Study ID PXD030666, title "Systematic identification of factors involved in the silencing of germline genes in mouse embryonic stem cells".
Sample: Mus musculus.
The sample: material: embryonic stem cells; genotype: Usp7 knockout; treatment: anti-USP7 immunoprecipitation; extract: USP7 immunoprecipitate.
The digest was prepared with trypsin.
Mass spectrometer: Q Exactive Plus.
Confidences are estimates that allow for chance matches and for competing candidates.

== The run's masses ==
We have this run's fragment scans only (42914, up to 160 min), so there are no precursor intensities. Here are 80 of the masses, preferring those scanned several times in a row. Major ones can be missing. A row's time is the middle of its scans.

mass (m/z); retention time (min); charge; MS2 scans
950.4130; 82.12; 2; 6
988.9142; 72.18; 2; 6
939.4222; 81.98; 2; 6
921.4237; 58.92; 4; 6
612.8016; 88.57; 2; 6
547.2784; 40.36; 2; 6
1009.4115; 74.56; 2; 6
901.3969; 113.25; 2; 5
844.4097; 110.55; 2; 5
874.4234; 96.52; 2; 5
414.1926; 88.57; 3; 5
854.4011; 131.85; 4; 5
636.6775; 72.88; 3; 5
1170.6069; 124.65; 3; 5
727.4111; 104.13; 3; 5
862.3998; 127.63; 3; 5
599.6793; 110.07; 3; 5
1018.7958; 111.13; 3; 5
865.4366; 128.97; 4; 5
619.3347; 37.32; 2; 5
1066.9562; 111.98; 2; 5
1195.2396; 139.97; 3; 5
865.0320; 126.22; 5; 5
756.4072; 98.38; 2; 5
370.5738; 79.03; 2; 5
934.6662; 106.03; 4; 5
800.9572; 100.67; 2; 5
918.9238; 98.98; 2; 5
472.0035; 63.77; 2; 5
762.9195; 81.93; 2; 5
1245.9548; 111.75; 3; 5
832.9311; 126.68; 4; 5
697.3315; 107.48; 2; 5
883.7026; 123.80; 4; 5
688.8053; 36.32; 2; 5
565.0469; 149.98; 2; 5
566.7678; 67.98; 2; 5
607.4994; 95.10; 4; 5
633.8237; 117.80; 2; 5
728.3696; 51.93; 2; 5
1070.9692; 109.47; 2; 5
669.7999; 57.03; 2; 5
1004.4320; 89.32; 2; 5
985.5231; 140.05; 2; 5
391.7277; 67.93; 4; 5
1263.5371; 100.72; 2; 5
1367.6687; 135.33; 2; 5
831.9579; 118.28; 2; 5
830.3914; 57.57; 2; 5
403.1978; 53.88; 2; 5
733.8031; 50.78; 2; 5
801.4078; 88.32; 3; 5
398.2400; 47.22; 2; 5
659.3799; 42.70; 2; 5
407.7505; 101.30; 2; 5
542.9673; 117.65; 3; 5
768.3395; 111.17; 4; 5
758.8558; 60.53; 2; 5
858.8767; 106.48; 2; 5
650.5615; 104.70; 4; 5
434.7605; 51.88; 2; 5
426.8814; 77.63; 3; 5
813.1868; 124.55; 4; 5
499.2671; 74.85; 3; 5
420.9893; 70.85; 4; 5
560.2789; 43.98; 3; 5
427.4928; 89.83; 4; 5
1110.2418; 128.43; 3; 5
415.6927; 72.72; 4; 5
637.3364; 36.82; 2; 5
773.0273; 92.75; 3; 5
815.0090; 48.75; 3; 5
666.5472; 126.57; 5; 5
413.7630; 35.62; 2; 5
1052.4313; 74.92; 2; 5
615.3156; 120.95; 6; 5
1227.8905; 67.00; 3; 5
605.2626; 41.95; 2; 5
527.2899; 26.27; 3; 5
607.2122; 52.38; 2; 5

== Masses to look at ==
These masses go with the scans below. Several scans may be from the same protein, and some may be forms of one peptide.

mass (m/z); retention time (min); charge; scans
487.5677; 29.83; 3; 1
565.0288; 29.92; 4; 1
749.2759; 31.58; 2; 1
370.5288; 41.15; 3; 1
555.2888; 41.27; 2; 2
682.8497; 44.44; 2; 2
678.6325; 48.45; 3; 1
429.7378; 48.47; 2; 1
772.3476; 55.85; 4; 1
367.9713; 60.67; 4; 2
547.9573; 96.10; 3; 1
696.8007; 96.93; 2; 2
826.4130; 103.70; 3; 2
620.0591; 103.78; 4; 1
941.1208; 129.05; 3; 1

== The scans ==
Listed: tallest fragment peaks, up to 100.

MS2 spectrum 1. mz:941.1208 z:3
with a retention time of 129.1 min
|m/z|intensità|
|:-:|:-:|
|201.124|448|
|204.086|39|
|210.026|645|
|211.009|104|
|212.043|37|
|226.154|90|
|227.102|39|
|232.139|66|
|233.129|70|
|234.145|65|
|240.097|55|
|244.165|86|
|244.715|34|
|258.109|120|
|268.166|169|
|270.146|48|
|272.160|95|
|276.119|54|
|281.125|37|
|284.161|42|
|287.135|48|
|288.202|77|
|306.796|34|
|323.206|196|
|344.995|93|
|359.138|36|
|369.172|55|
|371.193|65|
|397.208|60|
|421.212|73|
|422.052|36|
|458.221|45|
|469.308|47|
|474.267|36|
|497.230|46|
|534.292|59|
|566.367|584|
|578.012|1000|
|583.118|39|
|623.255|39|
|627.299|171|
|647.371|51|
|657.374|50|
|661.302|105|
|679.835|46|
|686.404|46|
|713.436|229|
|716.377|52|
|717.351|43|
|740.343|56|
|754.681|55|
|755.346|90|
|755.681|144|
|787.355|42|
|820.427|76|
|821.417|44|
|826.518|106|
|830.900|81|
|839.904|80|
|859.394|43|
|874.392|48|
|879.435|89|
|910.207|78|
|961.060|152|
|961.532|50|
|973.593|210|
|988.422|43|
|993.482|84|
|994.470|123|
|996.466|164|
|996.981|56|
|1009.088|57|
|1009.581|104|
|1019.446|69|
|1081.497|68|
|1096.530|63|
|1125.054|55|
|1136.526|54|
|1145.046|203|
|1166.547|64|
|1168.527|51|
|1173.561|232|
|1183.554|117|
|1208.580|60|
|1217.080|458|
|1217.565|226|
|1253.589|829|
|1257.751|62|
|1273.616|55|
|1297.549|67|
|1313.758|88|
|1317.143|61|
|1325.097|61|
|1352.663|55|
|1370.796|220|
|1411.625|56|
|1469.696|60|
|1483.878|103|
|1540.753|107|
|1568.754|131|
Candidate: unknown

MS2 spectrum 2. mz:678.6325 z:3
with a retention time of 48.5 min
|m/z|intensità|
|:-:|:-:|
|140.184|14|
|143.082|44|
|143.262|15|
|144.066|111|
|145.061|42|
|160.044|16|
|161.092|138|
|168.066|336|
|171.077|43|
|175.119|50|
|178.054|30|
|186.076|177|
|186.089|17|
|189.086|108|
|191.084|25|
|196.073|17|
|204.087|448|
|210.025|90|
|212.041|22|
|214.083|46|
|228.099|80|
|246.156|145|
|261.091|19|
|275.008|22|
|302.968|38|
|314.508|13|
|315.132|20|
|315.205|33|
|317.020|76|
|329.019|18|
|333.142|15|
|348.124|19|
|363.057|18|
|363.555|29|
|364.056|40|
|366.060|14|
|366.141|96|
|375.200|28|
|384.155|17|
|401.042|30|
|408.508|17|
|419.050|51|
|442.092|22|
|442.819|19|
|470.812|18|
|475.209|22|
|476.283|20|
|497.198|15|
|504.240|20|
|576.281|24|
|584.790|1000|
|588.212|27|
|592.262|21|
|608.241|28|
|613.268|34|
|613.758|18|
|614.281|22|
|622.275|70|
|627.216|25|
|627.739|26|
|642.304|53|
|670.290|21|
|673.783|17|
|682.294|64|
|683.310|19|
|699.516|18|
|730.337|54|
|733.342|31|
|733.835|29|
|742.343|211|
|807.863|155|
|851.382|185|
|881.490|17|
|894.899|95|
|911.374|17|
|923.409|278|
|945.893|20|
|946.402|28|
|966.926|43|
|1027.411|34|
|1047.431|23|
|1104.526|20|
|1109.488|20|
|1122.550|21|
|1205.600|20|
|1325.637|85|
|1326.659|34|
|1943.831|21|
Candidate: TSGSSMEADPNARPEEEAR (very strong)
Protein: NEDD4-binding protein 3 (N4bp3, Q8C7U1)
Peaks accounted for:
* 145.061 = internal-SG
* 161.092 = a2
* 171.077 = b2-H2O
* 175.119 = y1
* 186.089 = internal-NA
* 189.086 = b2
* 228.099 = b3-H2O
* 246.156 = y2
* 261.091 = internal-ME
* 315.132 = b4-H2O
* 333.142 = b4
* 348.124 = internal-SME
* 375.200 = y3
* 504.240 = y4
* 576.281 = y10-NH3(2+)
* 584.790 = y10(2+)
* 642.304 = y11(2+)
* 730.337 = y6
* 733.342 = y13-H2O(2+)
* 733.835 = y13-NH3(2+)
* 742.343 = y13(2+)
* 807.863 = y14(2+)
* 851.382 = y15(2+)
* 894.899 = y16(2+)
* 923.409 = y17(2+)
* 966.926 = y18(2+)

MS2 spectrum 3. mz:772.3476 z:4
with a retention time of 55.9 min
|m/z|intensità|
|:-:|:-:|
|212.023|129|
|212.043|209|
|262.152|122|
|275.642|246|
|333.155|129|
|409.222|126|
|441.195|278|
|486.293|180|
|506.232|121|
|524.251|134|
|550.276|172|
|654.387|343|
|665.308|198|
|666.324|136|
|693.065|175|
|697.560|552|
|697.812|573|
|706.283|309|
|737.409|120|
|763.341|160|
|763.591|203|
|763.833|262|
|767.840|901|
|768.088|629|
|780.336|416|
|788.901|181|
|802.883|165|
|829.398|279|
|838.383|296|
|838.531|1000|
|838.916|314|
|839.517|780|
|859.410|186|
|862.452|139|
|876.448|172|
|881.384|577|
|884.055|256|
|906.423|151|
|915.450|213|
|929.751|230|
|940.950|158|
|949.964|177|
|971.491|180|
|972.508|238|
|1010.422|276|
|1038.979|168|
Candidate: EAVHSLQEQAPREEAPGSC(cam)ETDDC(cam)KSR (strong)
Protein: NEDD4-binding protein 3 (N4bp3, Q8C7U1)
Peaks accounted for:
* 262.152 = y2
* 275.642 = y4(2+)
* 333.155 = y5(2+)
* 441.195 = y7(2+)
* 506.232 = b5-H2O
* 524.251 = b5
* 550.276 = y4
* 665.308 = y5
* 697.560 = y24(4+)
* 697.812 = y24(4+) M+1
* 706.283 = y12(2+)
* 767.840 = precursor-H2O(4+)
* 768.088 = precursor-NH3(4+)
* 780.336 = y6
* 802.883 = b14(2+)
* 829.398 = b15-H2O(2+)
* 881.384 = y7
* 884.055 = y23(3+)
* 906.423 = b17-H2O(2+)
* 915.450 = b17(2+)
* 929.751 = y24(3+)
* 949.964 = b18-H2O(2+)
* 1010.422 = y8
* 1038.979 = b19(2+)

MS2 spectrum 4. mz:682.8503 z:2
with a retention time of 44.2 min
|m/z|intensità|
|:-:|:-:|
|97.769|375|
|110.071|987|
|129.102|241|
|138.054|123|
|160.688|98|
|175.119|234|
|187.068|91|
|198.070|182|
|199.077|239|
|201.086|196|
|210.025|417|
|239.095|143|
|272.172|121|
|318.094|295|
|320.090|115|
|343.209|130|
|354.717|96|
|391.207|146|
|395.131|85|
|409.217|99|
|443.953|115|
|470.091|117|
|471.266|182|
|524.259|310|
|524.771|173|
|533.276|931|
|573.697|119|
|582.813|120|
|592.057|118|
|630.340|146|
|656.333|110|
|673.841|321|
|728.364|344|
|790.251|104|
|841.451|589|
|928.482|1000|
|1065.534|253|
Candidate: EAVHSLQEQAPR (very strong)
Protein: NEDD4-binding protein 3 (N4bp3, Q8C7U1)
Peaks accounted for:
* 110.071 = imm(H)
* 175.119 = y1
* 201.086 = b2
* 272.172 = y2
* 343.209 = y3
* 471.266 = y4
* 524.771 = y9-NH3(2+)
* 533.276 = y9(2+)
* 582.813 = y10(2+)
* 673.841 = precursor-H2O(2+)
* 728.364 = y6
* 841.451 = y7
* 928.482 = y8
* 1065.534 = y9

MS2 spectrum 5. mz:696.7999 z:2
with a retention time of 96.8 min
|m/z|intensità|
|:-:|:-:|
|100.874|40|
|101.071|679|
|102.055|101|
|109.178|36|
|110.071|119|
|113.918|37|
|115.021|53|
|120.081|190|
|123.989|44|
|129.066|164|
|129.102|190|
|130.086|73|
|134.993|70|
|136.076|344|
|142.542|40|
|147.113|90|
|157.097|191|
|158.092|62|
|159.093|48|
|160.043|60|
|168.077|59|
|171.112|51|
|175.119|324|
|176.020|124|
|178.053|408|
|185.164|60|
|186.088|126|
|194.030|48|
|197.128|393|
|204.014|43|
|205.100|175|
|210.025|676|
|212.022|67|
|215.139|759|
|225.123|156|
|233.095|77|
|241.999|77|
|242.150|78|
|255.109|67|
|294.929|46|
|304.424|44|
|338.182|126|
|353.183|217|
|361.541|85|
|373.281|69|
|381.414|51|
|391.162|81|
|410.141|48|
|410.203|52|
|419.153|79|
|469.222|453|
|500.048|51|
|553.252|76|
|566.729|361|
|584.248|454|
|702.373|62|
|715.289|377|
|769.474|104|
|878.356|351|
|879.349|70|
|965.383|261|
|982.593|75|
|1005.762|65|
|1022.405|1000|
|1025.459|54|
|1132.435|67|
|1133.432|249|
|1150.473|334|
Candidate: EIQGSYMDMYR (very strong)
Protein: NEDD4-binding protein 3 (N4bp3, Q8C7U1)
Peaks accounted for:
* 101.071 = imm(Q)
* 102.055 = a1
* 136.076 = imm(Y)
* 158.092 = y1-NH3
* 175.119 = y1
* 186.088 = internal-QG
* 215.139 = a2
* 225.123 = b2-H2O
* 242.150 = internal-IQ
* 338.182 = y2
* 353.183 = b3-H2O
* 410.203 = b4-H2O
* 469.222 = y3
* 566.729 = y9-H2O(2+)
* 584.248 = y4
* 715.289 = y5
* 878.356 = y6
* 965.383 = y7
* 1022.405 = y8
* 1133.432 = y9-NH3
* 1150.473 = y9

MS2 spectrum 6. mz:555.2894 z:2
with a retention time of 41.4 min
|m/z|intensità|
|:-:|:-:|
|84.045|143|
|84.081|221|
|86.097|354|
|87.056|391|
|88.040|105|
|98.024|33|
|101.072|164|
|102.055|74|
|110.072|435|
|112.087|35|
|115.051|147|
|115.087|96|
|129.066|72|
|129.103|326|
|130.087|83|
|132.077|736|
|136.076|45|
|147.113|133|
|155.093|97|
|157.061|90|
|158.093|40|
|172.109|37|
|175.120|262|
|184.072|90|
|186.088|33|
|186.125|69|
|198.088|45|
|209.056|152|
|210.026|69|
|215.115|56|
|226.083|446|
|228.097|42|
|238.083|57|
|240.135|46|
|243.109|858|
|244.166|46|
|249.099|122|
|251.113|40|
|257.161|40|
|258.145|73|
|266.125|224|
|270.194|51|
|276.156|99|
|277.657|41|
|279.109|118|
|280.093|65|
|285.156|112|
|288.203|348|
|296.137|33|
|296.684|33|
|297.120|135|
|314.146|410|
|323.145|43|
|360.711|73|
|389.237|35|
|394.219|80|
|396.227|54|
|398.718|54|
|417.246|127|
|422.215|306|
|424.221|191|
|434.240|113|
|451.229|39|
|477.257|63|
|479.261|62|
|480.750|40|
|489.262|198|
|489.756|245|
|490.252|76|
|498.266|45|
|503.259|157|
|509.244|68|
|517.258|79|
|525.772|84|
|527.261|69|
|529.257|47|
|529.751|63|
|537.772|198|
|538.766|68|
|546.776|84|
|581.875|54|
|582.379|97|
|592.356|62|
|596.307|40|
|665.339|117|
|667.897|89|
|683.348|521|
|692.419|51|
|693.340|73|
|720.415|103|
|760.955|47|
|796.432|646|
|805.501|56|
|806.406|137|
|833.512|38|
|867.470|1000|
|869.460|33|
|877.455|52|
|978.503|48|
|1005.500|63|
Candidate: NQALEHELR (very strong)
Protein: NEDD4-binding protein 3 (N4bp3, Q8C7U1)
Peaks accounted for:
* 84.045 = imm(E-H2O)
* 86.097 = imm(L/I)
* 87.056 = a1
* 101.072 = imm(Q)
* 102.055 = imm(E)
* 110.072 = imm(H)
* 112.087 = imm(R-NH3)
* 158.093 = y1-NH3
* 175.120 = y1
* 215.115 = a2
* 226.083 = b2-NH3
* 243.109 = b2
* 270.194 = y2-H2O
* 277.657 = y4(2+)
* 288.203 = y2
* 296.137 = b3-H2O
* 297.120 = b3-NH3
* 314.146 = b3
* 398.718 = y6(2+)
* 417.246 = y3
* 434.240 = y7(2+)
* 451.229 = internal-ALEH
* 489.262 = y8-H2O(2+)
* 489.756 = y8-NH3(2+)
* 498.266 = y8(2+)
* 546.776 = precursor-NH3(2+)
* 665.339 = y5-H2O
* 683.348 = y5
* 796.432 = y6
* 867.470 = y7
* 978.503 = y8-NH3

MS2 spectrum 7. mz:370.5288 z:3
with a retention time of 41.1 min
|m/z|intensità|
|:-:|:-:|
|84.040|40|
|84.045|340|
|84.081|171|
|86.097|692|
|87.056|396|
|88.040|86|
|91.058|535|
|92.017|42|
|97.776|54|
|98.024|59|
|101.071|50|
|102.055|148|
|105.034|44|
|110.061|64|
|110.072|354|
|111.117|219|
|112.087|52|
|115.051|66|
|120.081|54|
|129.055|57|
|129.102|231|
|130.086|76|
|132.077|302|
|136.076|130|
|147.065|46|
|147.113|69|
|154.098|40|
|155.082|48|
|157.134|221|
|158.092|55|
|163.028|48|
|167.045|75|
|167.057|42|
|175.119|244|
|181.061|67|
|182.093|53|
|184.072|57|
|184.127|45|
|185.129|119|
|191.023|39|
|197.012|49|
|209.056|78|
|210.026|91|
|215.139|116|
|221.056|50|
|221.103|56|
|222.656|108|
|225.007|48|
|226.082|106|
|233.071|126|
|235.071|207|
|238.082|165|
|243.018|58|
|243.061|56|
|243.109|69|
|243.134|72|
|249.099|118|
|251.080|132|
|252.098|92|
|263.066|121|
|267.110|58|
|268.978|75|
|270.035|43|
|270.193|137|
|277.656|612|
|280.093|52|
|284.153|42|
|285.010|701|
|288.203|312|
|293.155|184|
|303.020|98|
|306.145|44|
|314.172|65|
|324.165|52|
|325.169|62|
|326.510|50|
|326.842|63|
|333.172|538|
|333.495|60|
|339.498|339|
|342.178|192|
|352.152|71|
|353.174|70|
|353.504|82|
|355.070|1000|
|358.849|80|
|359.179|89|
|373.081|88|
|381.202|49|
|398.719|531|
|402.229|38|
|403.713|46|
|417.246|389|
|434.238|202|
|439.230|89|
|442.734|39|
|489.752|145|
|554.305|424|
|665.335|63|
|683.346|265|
The same neutral mass as scan 6, in a different charge state and at about the same time. Recurring here: that scan's b2, y1, y2, y3, y4(2+), y5, y6(2+) and y7(2+).
Candidate: NQALEHELR (very strong)
Protein: NEDD4-binding protein 3 (N4bp3, Q8C7U1)
Peaks accounted for:
* 84.045 = imm(E-H2O)
* 86.097 = imm(L/I)
* 87.056 = a1
* 101.071 = imm(Q)
* 102.055 = imm(E)
* 110.072 = imm(H)
* 112.087 = imm(R-NH3)
* 158.092 = y1-NH3
* 175.119 = y1
* 226.082 = b2-NH3
* 243.109 = b2
* 270.193 = y2-H2O
* 277.656 = y4(2+)
* 288.203 = y2
* 314.172 = internal-ALE
* 333.172 = y5-H2O(2+)
* 342.178 = y5(2+)
* 398.719 = y6(2+)
* 417.246 = y3
* 434.238 = y7(2+)
* 489.752 = y8-NH3(2+)
* 554.305 = y4
* 665.335 = y5-H2O
* 683.346 = y5

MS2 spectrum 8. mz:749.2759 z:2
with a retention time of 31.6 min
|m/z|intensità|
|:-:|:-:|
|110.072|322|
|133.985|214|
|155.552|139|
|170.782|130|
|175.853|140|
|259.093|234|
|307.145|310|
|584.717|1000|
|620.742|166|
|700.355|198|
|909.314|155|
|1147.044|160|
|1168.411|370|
Candidate: EEAPGSC(cam)ETDDC(cam)K (strong)
Protein: NEDD4-binding protein 3 (N4bp3, Q8C7U1)
Peaks accounted for:
* 259.093 = b2
* 307.145 = y2
* 584.717 = y10(2+)
* 909.314 = y7-H2O
* 1168.411 = y10

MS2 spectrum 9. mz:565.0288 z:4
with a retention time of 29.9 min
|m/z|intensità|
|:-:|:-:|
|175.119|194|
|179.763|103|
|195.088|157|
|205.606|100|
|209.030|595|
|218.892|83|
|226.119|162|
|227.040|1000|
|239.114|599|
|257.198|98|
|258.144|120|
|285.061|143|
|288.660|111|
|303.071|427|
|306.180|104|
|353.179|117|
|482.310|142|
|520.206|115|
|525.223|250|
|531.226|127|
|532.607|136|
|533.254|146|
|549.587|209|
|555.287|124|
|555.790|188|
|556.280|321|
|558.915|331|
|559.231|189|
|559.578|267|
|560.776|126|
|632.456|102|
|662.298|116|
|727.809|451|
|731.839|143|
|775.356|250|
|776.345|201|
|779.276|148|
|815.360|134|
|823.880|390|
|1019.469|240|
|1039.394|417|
Candidate: KKPQEPSSDLQDKNEEQEK (very strong)
Protein: Zinc finger protein 57 (Zfp57, Q8C6P8)
Peaks accounted for:
* 257.198 = b2
* 258.144 = y2-H2O
* 306.180 = b5(2+)
* 482.310 = b4
* 532.607 = b14(3+)
* 533.254 = y4
* 549.587 = y14(3+)
* 555.790 = b10(2+)
* 560.776 = precursor-NH3(4+)
* 662.298 = y5
* 731.839 = y12(2+)
* 775.356 = y13(2+)
* 776.345 = y6
* 815.360 = y14-NH3(2+)
* 823.880 = y14(2+)
* 1019.469 = y8

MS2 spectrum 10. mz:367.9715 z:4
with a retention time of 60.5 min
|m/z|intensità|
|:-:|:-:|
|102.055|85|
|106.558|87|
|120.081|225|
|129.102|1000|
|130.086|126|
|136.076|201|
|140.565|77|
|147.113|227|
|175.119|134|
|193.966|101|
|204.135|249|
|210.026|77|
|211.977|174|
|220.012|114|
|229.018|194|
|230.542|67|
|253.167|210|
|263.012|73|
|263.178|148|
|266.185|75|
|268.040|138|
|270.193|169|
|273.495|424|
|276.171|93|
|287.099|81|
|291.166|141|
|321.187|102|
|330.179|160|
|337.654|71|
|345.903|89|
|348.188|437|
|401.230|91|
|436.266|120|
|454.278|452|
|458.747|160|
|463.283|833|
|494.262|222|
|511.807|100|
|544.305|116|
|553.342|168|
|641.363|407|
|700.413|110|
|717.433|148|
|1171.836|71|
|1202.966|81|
Candidate: IRPSVFKPPVGSGK (very strong)
Protein: NEDD4-binding protein 3 (N4bp3, Q8C7U1)
Peaks accounted for:
* 120.081 = imm(F)
* 129.102 = y1-H2O
* 130.086 = y1-NH3
* 147.113 = y1
* 175.119 = b3-H2O(2+)
* 204.135 = y2
* 253.167 = b2-NH3
* 270.193 = b2
* 276.171 = internal-FK
* 291.166 = y3
* 321.187 = y7(2+)
* 330.179 = y4-H2O
* 348.188 = y4
* 436.266 = b4-H2O
* 454.278 = b4
* 463.283 = b8(2+)
* 511.807 = b9(2+)
* 544.305 = y6
* 553.342 = b5
* 641.363 = y7
* 700.413 = b6

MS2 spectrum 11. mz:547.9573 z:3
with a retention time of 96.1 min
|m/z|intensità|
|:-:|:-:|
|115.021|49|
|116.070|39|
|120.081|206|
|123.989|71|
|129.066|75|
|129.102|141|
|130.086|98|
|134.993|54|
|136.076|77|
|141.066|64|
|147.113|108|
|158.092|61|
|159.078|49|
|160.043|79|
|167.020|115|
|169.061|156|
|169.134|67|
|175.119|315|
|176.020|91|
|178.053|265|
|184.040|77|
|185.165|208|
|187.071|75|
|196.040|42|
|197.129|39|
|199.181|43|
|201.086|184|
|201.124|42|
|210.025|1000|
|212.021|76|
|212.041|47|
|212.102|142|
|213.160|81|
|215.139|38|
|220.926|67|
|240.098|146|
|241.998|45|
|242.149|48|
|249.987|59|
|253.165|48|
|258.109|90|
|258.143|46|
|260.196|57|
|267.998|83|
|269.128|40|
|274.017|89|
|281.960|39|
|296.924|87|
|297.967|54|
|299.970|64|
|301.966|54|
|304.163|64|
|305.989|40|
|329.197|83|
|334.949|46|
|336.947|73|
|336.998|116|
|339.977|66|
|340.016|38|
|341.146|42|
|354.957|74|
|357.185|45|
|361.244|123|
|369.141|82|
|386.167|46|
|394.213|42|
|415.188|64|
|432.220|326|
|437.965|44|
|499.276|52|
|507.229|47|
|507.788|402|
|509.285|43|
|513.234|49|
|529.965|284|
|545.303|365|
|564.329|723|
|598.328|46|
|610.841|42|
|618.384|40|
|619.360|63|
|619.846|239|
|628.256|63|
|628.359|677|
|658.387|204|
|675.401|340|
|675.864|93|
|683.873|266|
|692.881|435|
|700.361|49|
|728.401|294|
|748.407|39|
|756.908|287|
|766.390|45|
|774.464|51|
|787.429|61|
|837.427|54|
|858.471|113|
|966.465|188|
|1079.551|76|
Candidate: EGAEQLRAELLQER (very strong)
Protein: NEDD4-binding protein 3 (N4bp3, Q8C7U1)
Peaks accounted for:
* 129.066 = internal-GA
* 158.092 = y1-NH3
* 159.078 = a2
* 169.061 = b2-H2O
* 175.119 = y1
* 187.071 = b2
* 201.086 = internal-AE
* 240.098 = b3-H2O
* 242.149 = internal-QL
* 258.109 = b3
* 304.163 = y2
* 357.185 = internal-RAE
* 369.141 = b4-H2O
* 386.167 = internal-GAEQ
* 432.220 = y3
* 499.276 = y8-NH3(2+)
* 507.788 = y8(2+)
* 545.303 = y4
* 564.329 = y9(2+)
* 619.846 = y10-NH3(2+)
* 628.359 = y10(2+)
* 658.387 = y5
* 683.873 = y11-H2O(2+)
* 692.881 = y11(2+)
* 728.401 = y12(2+)
* 756.908 = y13(2+)
* 766.390 = b7-H2O
* 787.429 = y6
* 837.427 = b8-H2O
* 858.471 = y7
* 966.465 = b9-H2O
* 1079.551 = b10-H2O

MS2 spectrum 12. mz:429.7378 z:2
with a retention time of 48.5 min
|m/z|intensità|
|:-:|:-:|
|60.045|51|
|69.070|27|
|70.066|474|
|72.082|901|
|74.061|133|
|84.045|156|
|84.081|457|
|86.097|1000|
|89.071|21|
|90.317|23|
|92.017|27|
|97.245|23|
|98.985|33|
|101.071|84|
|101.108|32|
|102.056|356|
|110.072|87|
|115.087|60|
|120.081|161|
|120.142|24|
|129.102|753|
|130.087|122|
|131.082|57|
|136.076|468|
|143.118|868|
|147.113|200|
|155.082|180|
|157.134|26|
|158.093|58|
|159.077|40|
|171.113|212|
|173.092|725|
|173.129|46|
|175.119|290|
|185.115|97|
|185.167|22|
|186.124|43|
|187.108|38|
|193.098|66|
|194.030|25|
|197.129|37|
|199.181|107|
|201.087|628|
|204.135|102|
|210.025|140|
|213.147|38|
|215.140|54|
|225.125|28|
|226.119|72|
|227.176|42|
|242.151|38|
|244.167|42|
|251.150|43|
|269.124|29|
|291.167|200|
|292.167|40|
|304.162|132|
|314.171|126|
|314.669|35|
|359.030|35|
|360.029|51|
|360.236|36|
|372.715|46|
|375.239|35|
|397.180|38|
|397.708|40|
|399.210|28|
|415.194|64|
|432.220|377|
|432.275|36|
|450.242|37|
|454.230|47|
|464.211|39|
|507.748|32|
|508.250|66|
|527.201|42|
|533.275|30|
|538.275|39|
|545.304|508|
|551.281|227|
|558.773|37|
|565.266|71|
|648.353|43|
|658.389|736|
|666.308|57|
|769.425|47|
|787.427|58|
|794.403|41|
Relative to scan 11, this peptide measures about 783.39 Da lighter. The peaks in common include that scan's y1, y2, y3, y4, y5 and y6.
Candidate: AELLQER (very strong)
Protein: NEDD4-binding protein 3 (N4bp3, Q8C7U1) (or a close relative)
Peaks accounted for:
* 84.045 = imm(E-H2O)
* 86.097 = imm(L/I)
* 101.071 = imm(Q)
* 102.056 = imm(E)
* 158.093 = y1-NH3
* 173.092 = a2
* 175.119 = y1
* 201.087 = b2
* 304.162 = y2
* 314.171 = b3
* 415.194 = y3-NH3
* 432.220 = y3
* 545.304 = y4
* 658.389 = y5
* 769.425 = y6-H2O
* 787.427 = y6
Further peaks fit a co-eluting peptide: AVTGYKDPYSGK (3+), giving y1 147.113, b2 171.113, y2 204.135, y3 291.167, y4 454.230, y5 551.281, y6 666.308, y7 794.403

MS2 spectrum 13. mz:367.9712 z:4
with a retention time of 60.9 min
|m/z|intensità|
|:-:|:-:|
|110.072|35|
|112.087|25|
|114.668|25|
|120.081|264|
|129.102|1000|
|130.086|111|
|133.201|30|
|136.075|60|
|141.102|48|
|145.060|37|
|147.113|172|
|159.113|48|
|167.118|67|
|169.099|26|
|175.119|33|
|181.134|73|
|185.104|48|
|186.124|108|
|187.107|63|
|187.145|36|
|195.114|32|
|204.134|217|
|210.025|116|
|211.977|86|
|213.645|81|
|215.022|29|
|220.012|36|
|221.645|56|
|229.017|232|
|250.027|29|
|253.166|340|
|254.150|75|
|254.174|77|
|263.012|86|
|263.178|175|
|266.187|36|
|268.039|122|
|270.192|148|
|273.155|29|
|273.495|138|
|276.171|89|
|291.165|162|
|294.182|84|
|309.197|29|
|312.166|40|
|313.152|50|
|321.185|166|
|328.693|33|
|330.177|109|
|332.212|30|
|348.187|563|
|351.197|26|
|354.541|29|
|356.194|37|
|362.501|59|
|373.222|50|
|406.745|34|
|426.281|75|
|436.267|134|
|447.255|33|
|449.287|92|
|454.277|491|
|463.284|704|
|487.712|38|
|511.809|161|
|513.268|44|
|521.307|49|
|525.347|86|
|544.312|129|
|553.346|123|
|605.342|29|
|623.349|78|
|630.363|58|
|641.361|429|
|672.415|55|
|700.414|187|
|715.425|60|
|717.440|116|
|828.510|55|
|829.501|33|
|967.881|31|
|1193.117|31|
The same precursor as scan 10 and at about the same time. Shared peaks include that scan's b9(2+), y1, y2, y3, y4, y6, y7 and y7(2+).
Candidate: IRPSVFKPPVGSGK (very strong)
Protein: NEDD4-binding protein 3 (N4bp3, Q8C7U1)
Peaks accounted for:
* 112.087 = imm(R-NH3)
* 120.081 = imm(F)
* 129.102 = y1-H2O
* 130.086 = y1-NH3
* 145.060 = internal-GS
* 147.113 = y1
* 167.118 = internal-PP-CO
* 175.119 = b3-H2O(2+)
* 186.124 = y2-H2O
* 187.107 = y2-NH3
* 195.114 = internal-PP
* 204.134 = y2
* 253.166 = b2-NH3
* 254.150 = internal-PVG
* 270.192 = b2
* 273.155 = y3-H2O
* 276.171 = internal-FK
* 291.165 = y3
* 294.182 = internal-PPV
* 309.197 = b8(3+)
* 321.185 = y7(2+)
* 330.177 = y4-H2O
* 348.187 = y4
* 373.222 = internal-FKP
* 426.281 = a4
* 436.267 = b4-H2O
* 447.255 = y5
* 454.277 = b4
* 463.284 = b8(2+)
* 511.809 = b9(2+)
* 525.347 = a5
* 544.312 = y6
* 553.346 = b5
* 623.349 = y7-H2O
* 641.361 = y7
* 672.415 = a6
* 700.414 = b6
* 828.510 = b7

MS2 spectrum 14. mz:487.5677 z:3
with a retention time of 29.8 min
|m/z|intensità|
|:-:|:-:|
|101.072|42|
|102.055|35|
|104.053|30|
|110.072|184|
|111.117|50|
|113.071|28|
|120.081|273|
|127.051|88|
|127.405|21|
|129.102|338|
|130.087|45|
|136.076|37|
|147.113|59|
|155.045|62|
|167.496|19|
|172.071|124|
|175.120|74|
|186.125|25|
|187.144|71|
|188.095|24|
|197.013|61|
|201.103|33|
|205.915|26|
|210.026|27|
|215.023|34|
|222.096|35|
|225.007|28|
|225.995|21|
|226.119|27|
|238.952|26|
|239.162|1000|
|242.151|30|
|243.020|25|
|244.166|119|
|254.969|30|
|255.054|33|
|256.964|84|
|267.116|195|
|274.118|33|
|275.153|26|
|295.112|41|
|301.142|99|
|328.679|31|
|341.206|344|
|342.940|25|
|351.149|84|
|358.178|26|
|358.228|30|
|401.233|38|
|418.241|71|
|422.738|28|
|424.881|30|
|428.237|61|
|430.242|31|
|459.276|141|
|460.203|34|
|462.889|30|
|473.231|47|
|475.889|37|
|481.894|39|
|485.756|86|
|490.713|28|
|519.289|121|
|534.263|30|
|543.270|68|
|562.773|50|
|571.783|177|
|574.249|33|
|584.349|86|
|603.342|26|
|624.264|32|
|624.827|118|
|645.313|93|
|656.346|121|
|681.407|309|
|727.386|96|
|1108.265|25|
Candidate: GNFGDDKAHTGSVR (very strong)
Protein: WD repeat domain 36 (Wdr36, Q3TAQ9)
Peaks accounted for:
* 110.072 = imm(H)
* 120.081 = imm(F)
* 155.045 = b2-NH3
* 172.071 = b2
* 175.120 = y1
* 328.679 = y6(2+)
* 418.241 = y4
* 428.237 = y8(2+)
* 481.894 = precursor-NH3(3+)
* 485.756 = y9(2+)
* 519.289 = y5
* 534.263 = y10-H2O(2+)
* 543.270 = y10(2+)
* 562.773 = y11-H2O(2+)
* 571.783 = y11(2+)
* 645.313 = y12(2+)
* 656.346 = y6
* 727.386 = y7

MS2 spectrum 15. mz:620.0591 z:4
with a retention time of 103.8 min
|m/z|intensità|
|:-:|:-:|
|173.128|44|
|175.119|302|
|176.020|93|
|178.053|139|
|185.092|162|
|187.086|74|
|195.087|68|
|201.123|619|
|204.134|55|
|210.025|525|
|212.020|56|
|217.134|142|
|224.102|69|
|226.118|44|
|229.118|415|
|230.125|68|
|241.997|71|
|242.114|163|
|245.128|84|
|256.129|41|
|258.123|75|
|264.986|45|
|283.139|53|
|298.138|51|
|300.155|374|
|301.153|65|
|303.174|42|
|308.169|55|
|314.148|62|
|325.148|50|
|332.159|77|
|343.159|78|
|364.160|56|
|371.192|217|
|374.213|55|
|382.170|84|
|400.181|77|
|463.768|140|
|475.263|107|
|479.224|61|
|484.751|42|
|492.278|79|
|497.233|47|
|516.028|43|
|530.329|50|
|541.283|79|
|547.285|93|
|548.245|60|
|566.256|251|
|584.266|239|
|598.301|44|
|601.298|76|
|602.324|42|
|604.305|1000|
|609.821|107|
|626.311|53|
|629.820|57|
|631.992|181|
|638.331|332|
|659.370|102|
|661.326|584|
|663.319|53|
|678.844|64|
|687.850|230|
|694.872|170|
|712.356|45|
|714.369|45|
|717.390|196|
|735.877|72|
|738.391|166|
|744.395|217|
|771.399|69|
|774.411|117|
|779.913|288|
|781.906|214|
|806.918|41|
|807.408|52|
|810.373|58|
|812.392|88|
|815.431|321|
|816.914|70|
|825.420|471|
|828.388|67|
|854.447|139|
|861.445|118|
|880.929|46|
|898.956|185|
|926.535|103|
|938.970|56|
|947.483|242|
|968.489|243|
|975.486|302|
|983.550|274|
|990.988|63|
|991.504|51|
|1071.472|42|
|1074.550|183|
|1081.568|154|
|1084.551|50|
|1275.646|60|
Candidate: SPGTGPSPFSSSLGHINHLGGSLDR (strong)
Protein: NEDD4-binding protein 3 (N4bp3, Q8C7U1)
Peaks accounted for:
* 173.128 = internal-SL-CO
* 175.119 = y1
* 185.092 = b2
* 195.087 = internal-GH
* 201.123 = internal-SL
* 217.134 = internal-PF-CO
* 224.102 = b3-H2O
* 242.114 = b3
* 245.128 = internal-PF
* 256.129 = internal-PGT
* 308.169 = internal-LGH
* 314.148 = internal-SPF-H2O
* 325.148 = b4-H2O
* 332.159 = internal-SPF
* 343.159 = b4
* 382.170 = b5-H2O
* 400.181 = b5
* 479.224 = b6-H2O
* 484.751 = y9(2+)
* 497.233 = b6
* 541.283 = y10(2+)
* 547.285 = y5
* 566.256 = b7-H2O
* 584.266 = b7
* 598.301 = y24(4+)
* 604.305 = y6
* 609.821 = y11(2+)
* 629.820 = y12-NH3(2+)
* 631.992 = y18(3+)
* 638.331 = y12(2+)
* 663.319 = b21(3+)
* 694.872 = y13(2+)
* 712.356 = y21(3+)
* 717.390 = y7
* 738.391 = y14(2+)
* 781.906 = y15(2+)
* 810.373 = b9-H2O
* 812.392 = b17(2+)
* 816.914 = y16-NH3(2+)
* 825.420 = y16(2+)
* 828.388 = b9
* 854.447 = y8
* 880.929 = b18(2+)
* 898.956 = y17(2+)
* 938.970 = y18-NH3(2+)
* 947.483 = y18(2+)
* 968.489 = y9
* 990.988 = y19(2+)
* 1071.472 = b12-H2O
* 1081.568 = y10
* 1275.646 = y12
Further peaks fit a co-eluting peptide: DLAALGDKVNSLGETAQR (3+), giving b2 229.118, b3 300.155, b4 371.192, y3 374.213, y4 475.263, y6 661.326, y7 774.411, y8 861.445, y9 975.486, y10 1074.550

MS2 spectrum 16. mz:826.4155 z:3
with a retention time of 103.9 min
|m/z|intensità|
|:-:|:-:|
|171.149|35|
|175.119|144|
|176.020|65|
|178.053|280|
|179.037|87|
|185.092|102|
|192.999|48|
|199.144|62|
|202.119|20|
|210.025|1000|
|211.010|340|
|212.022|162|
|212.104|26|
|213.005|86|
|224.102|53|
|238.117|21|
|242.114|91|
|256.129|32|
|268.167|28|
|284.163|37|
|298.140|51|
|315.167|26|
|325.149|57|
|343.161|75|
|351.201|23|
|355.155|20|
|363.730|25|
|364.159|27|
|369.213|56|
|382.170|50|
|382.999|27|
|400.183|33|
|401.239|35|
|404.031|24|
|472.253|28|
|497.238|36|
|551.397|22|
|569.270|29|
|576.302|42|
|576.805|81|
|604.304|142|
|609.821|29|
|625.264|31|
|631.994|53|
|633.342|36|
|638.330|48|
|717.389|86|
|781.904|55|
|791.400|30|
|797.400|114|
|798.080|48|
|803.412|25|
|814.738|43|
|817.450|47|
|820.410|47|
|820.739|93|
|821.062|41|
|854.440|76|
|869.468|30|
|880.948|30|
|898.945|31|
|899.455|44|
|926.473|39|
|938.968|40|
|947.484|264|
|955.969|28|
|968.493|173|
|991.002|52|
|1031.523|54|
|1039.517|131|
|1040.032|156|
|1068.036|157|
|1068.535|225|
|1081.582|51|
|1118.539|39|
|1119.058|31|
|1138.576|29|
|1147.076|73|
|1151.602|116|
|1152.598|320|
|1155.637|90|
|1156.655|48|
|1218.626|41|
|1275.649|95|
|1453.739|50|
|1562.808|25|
Same neutral mass as scan 15, at another charge and at about the same time. Shared peaks include that scan's y10, y11(2+), y12, y12(2+), y15(2+), y17(2+), y18(2+) and y19(2+).
Candidate: SPGTGPSPFSSSLGHINHLGGSLDR (strong)
Protein: NEDD4-binding protein 3 (N4bp3, Q8C7U1)
Peaks accounted for:
* 175.119 = y1
* 185.092 = b2
* 202.119 = y3(2+)
* 224.102 = b3-H2O
* 238.117 = internal-PGT-H2O
* 242.114 = b3
* 256.129 = internal-PGT
* 315.167 = a4
* 325.149 = b4-H2O
* 343.161 = b4
* 382.170 = b5-H2O
* 400.183 = b5
* 472.253 = y4-H2O
* 497.238 = b6
* 604.304 = y6
* 609.821 = y11(2+)
* 638.330 = y12(2+)
* 717.389 = y7
* 781.904 = y15(2+)
* 797.400 = y24(3+)
* 820.410 = precursor-H2O(3+)
* 820.739 = precursor-NH3(3+)
* 854.440 = y8
* 898.945 = y17(2+)
* 938.968 = y18-NH3(2+)
* 947.484 = y18(2+)
* 968.493 = y9
* 991.002 = y19(2+)
* 1039.517 = y20(2+)
* 1068.036 = y21(2+)
* 1068.535 = y21(2+) M+1
* 1081.582 = y10
* 1147.076 = y23(2+)
* 1218.626 = y11
* 1275.649 = y12
* 1562.808 = y15

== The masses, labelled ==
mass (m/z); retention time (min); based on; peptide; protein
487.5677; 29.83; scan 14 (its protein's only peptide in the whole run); GNFGDDKAHTGSVR; Wdr36 (rests on one peptide)
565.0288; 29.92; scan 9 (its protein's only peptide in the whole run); KKPQEPSSDLQDKNEEQEK; Zfp57 (rests on one peptide)
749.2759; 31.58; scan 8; EEAPGSC(cam)ETDDC(cam)K; N4bp3
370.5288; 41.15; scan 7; NQALEHELR; N4bp3
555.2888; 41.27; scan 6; NQALEHELR; N4bp3
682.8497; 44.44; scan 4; EAVHSLQEQAPR; N4bp3
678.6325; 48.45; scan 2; TSGSSMEADPNARPEEEAR; N4bp3
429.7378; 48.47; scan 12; AELLQER; N4bp3 (or a close relative)
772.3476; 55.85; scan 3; EAVHSLQEQAPREEAPGSC(cam)ETDDC(cam)KSR; N4bp3
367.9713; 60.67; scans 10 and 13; IRPSVFKPPVGSGK; N4bp3
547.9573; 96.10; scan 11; EGAEQLRAELLQER; N4bp3
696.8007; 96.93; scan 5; EIQGSYMDMYR; N4bp3
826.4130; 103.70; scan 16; SPGTGPSPFSSSLGHINHLGGSLDR; N4bp3
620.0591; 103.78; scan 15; SPGTGPSPFSSSLGHINHLGGSLDR; N4bp3
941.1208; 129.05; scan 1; not assigned; -

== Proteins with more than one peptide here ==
- Scans 2, 3, 4, 5, 6, 7, 8, 10, 11, 12, 13, 15 and 16: 10 peptides of NEDD4-binding protein 3 (N4bp3, Q8C7U1). These scans cover residues 109-122, 194-218, 342-360, 417-443, 456-469, 499-509 and 511-519 of its 537 residues. 1 of the peptides could also come from a close relative.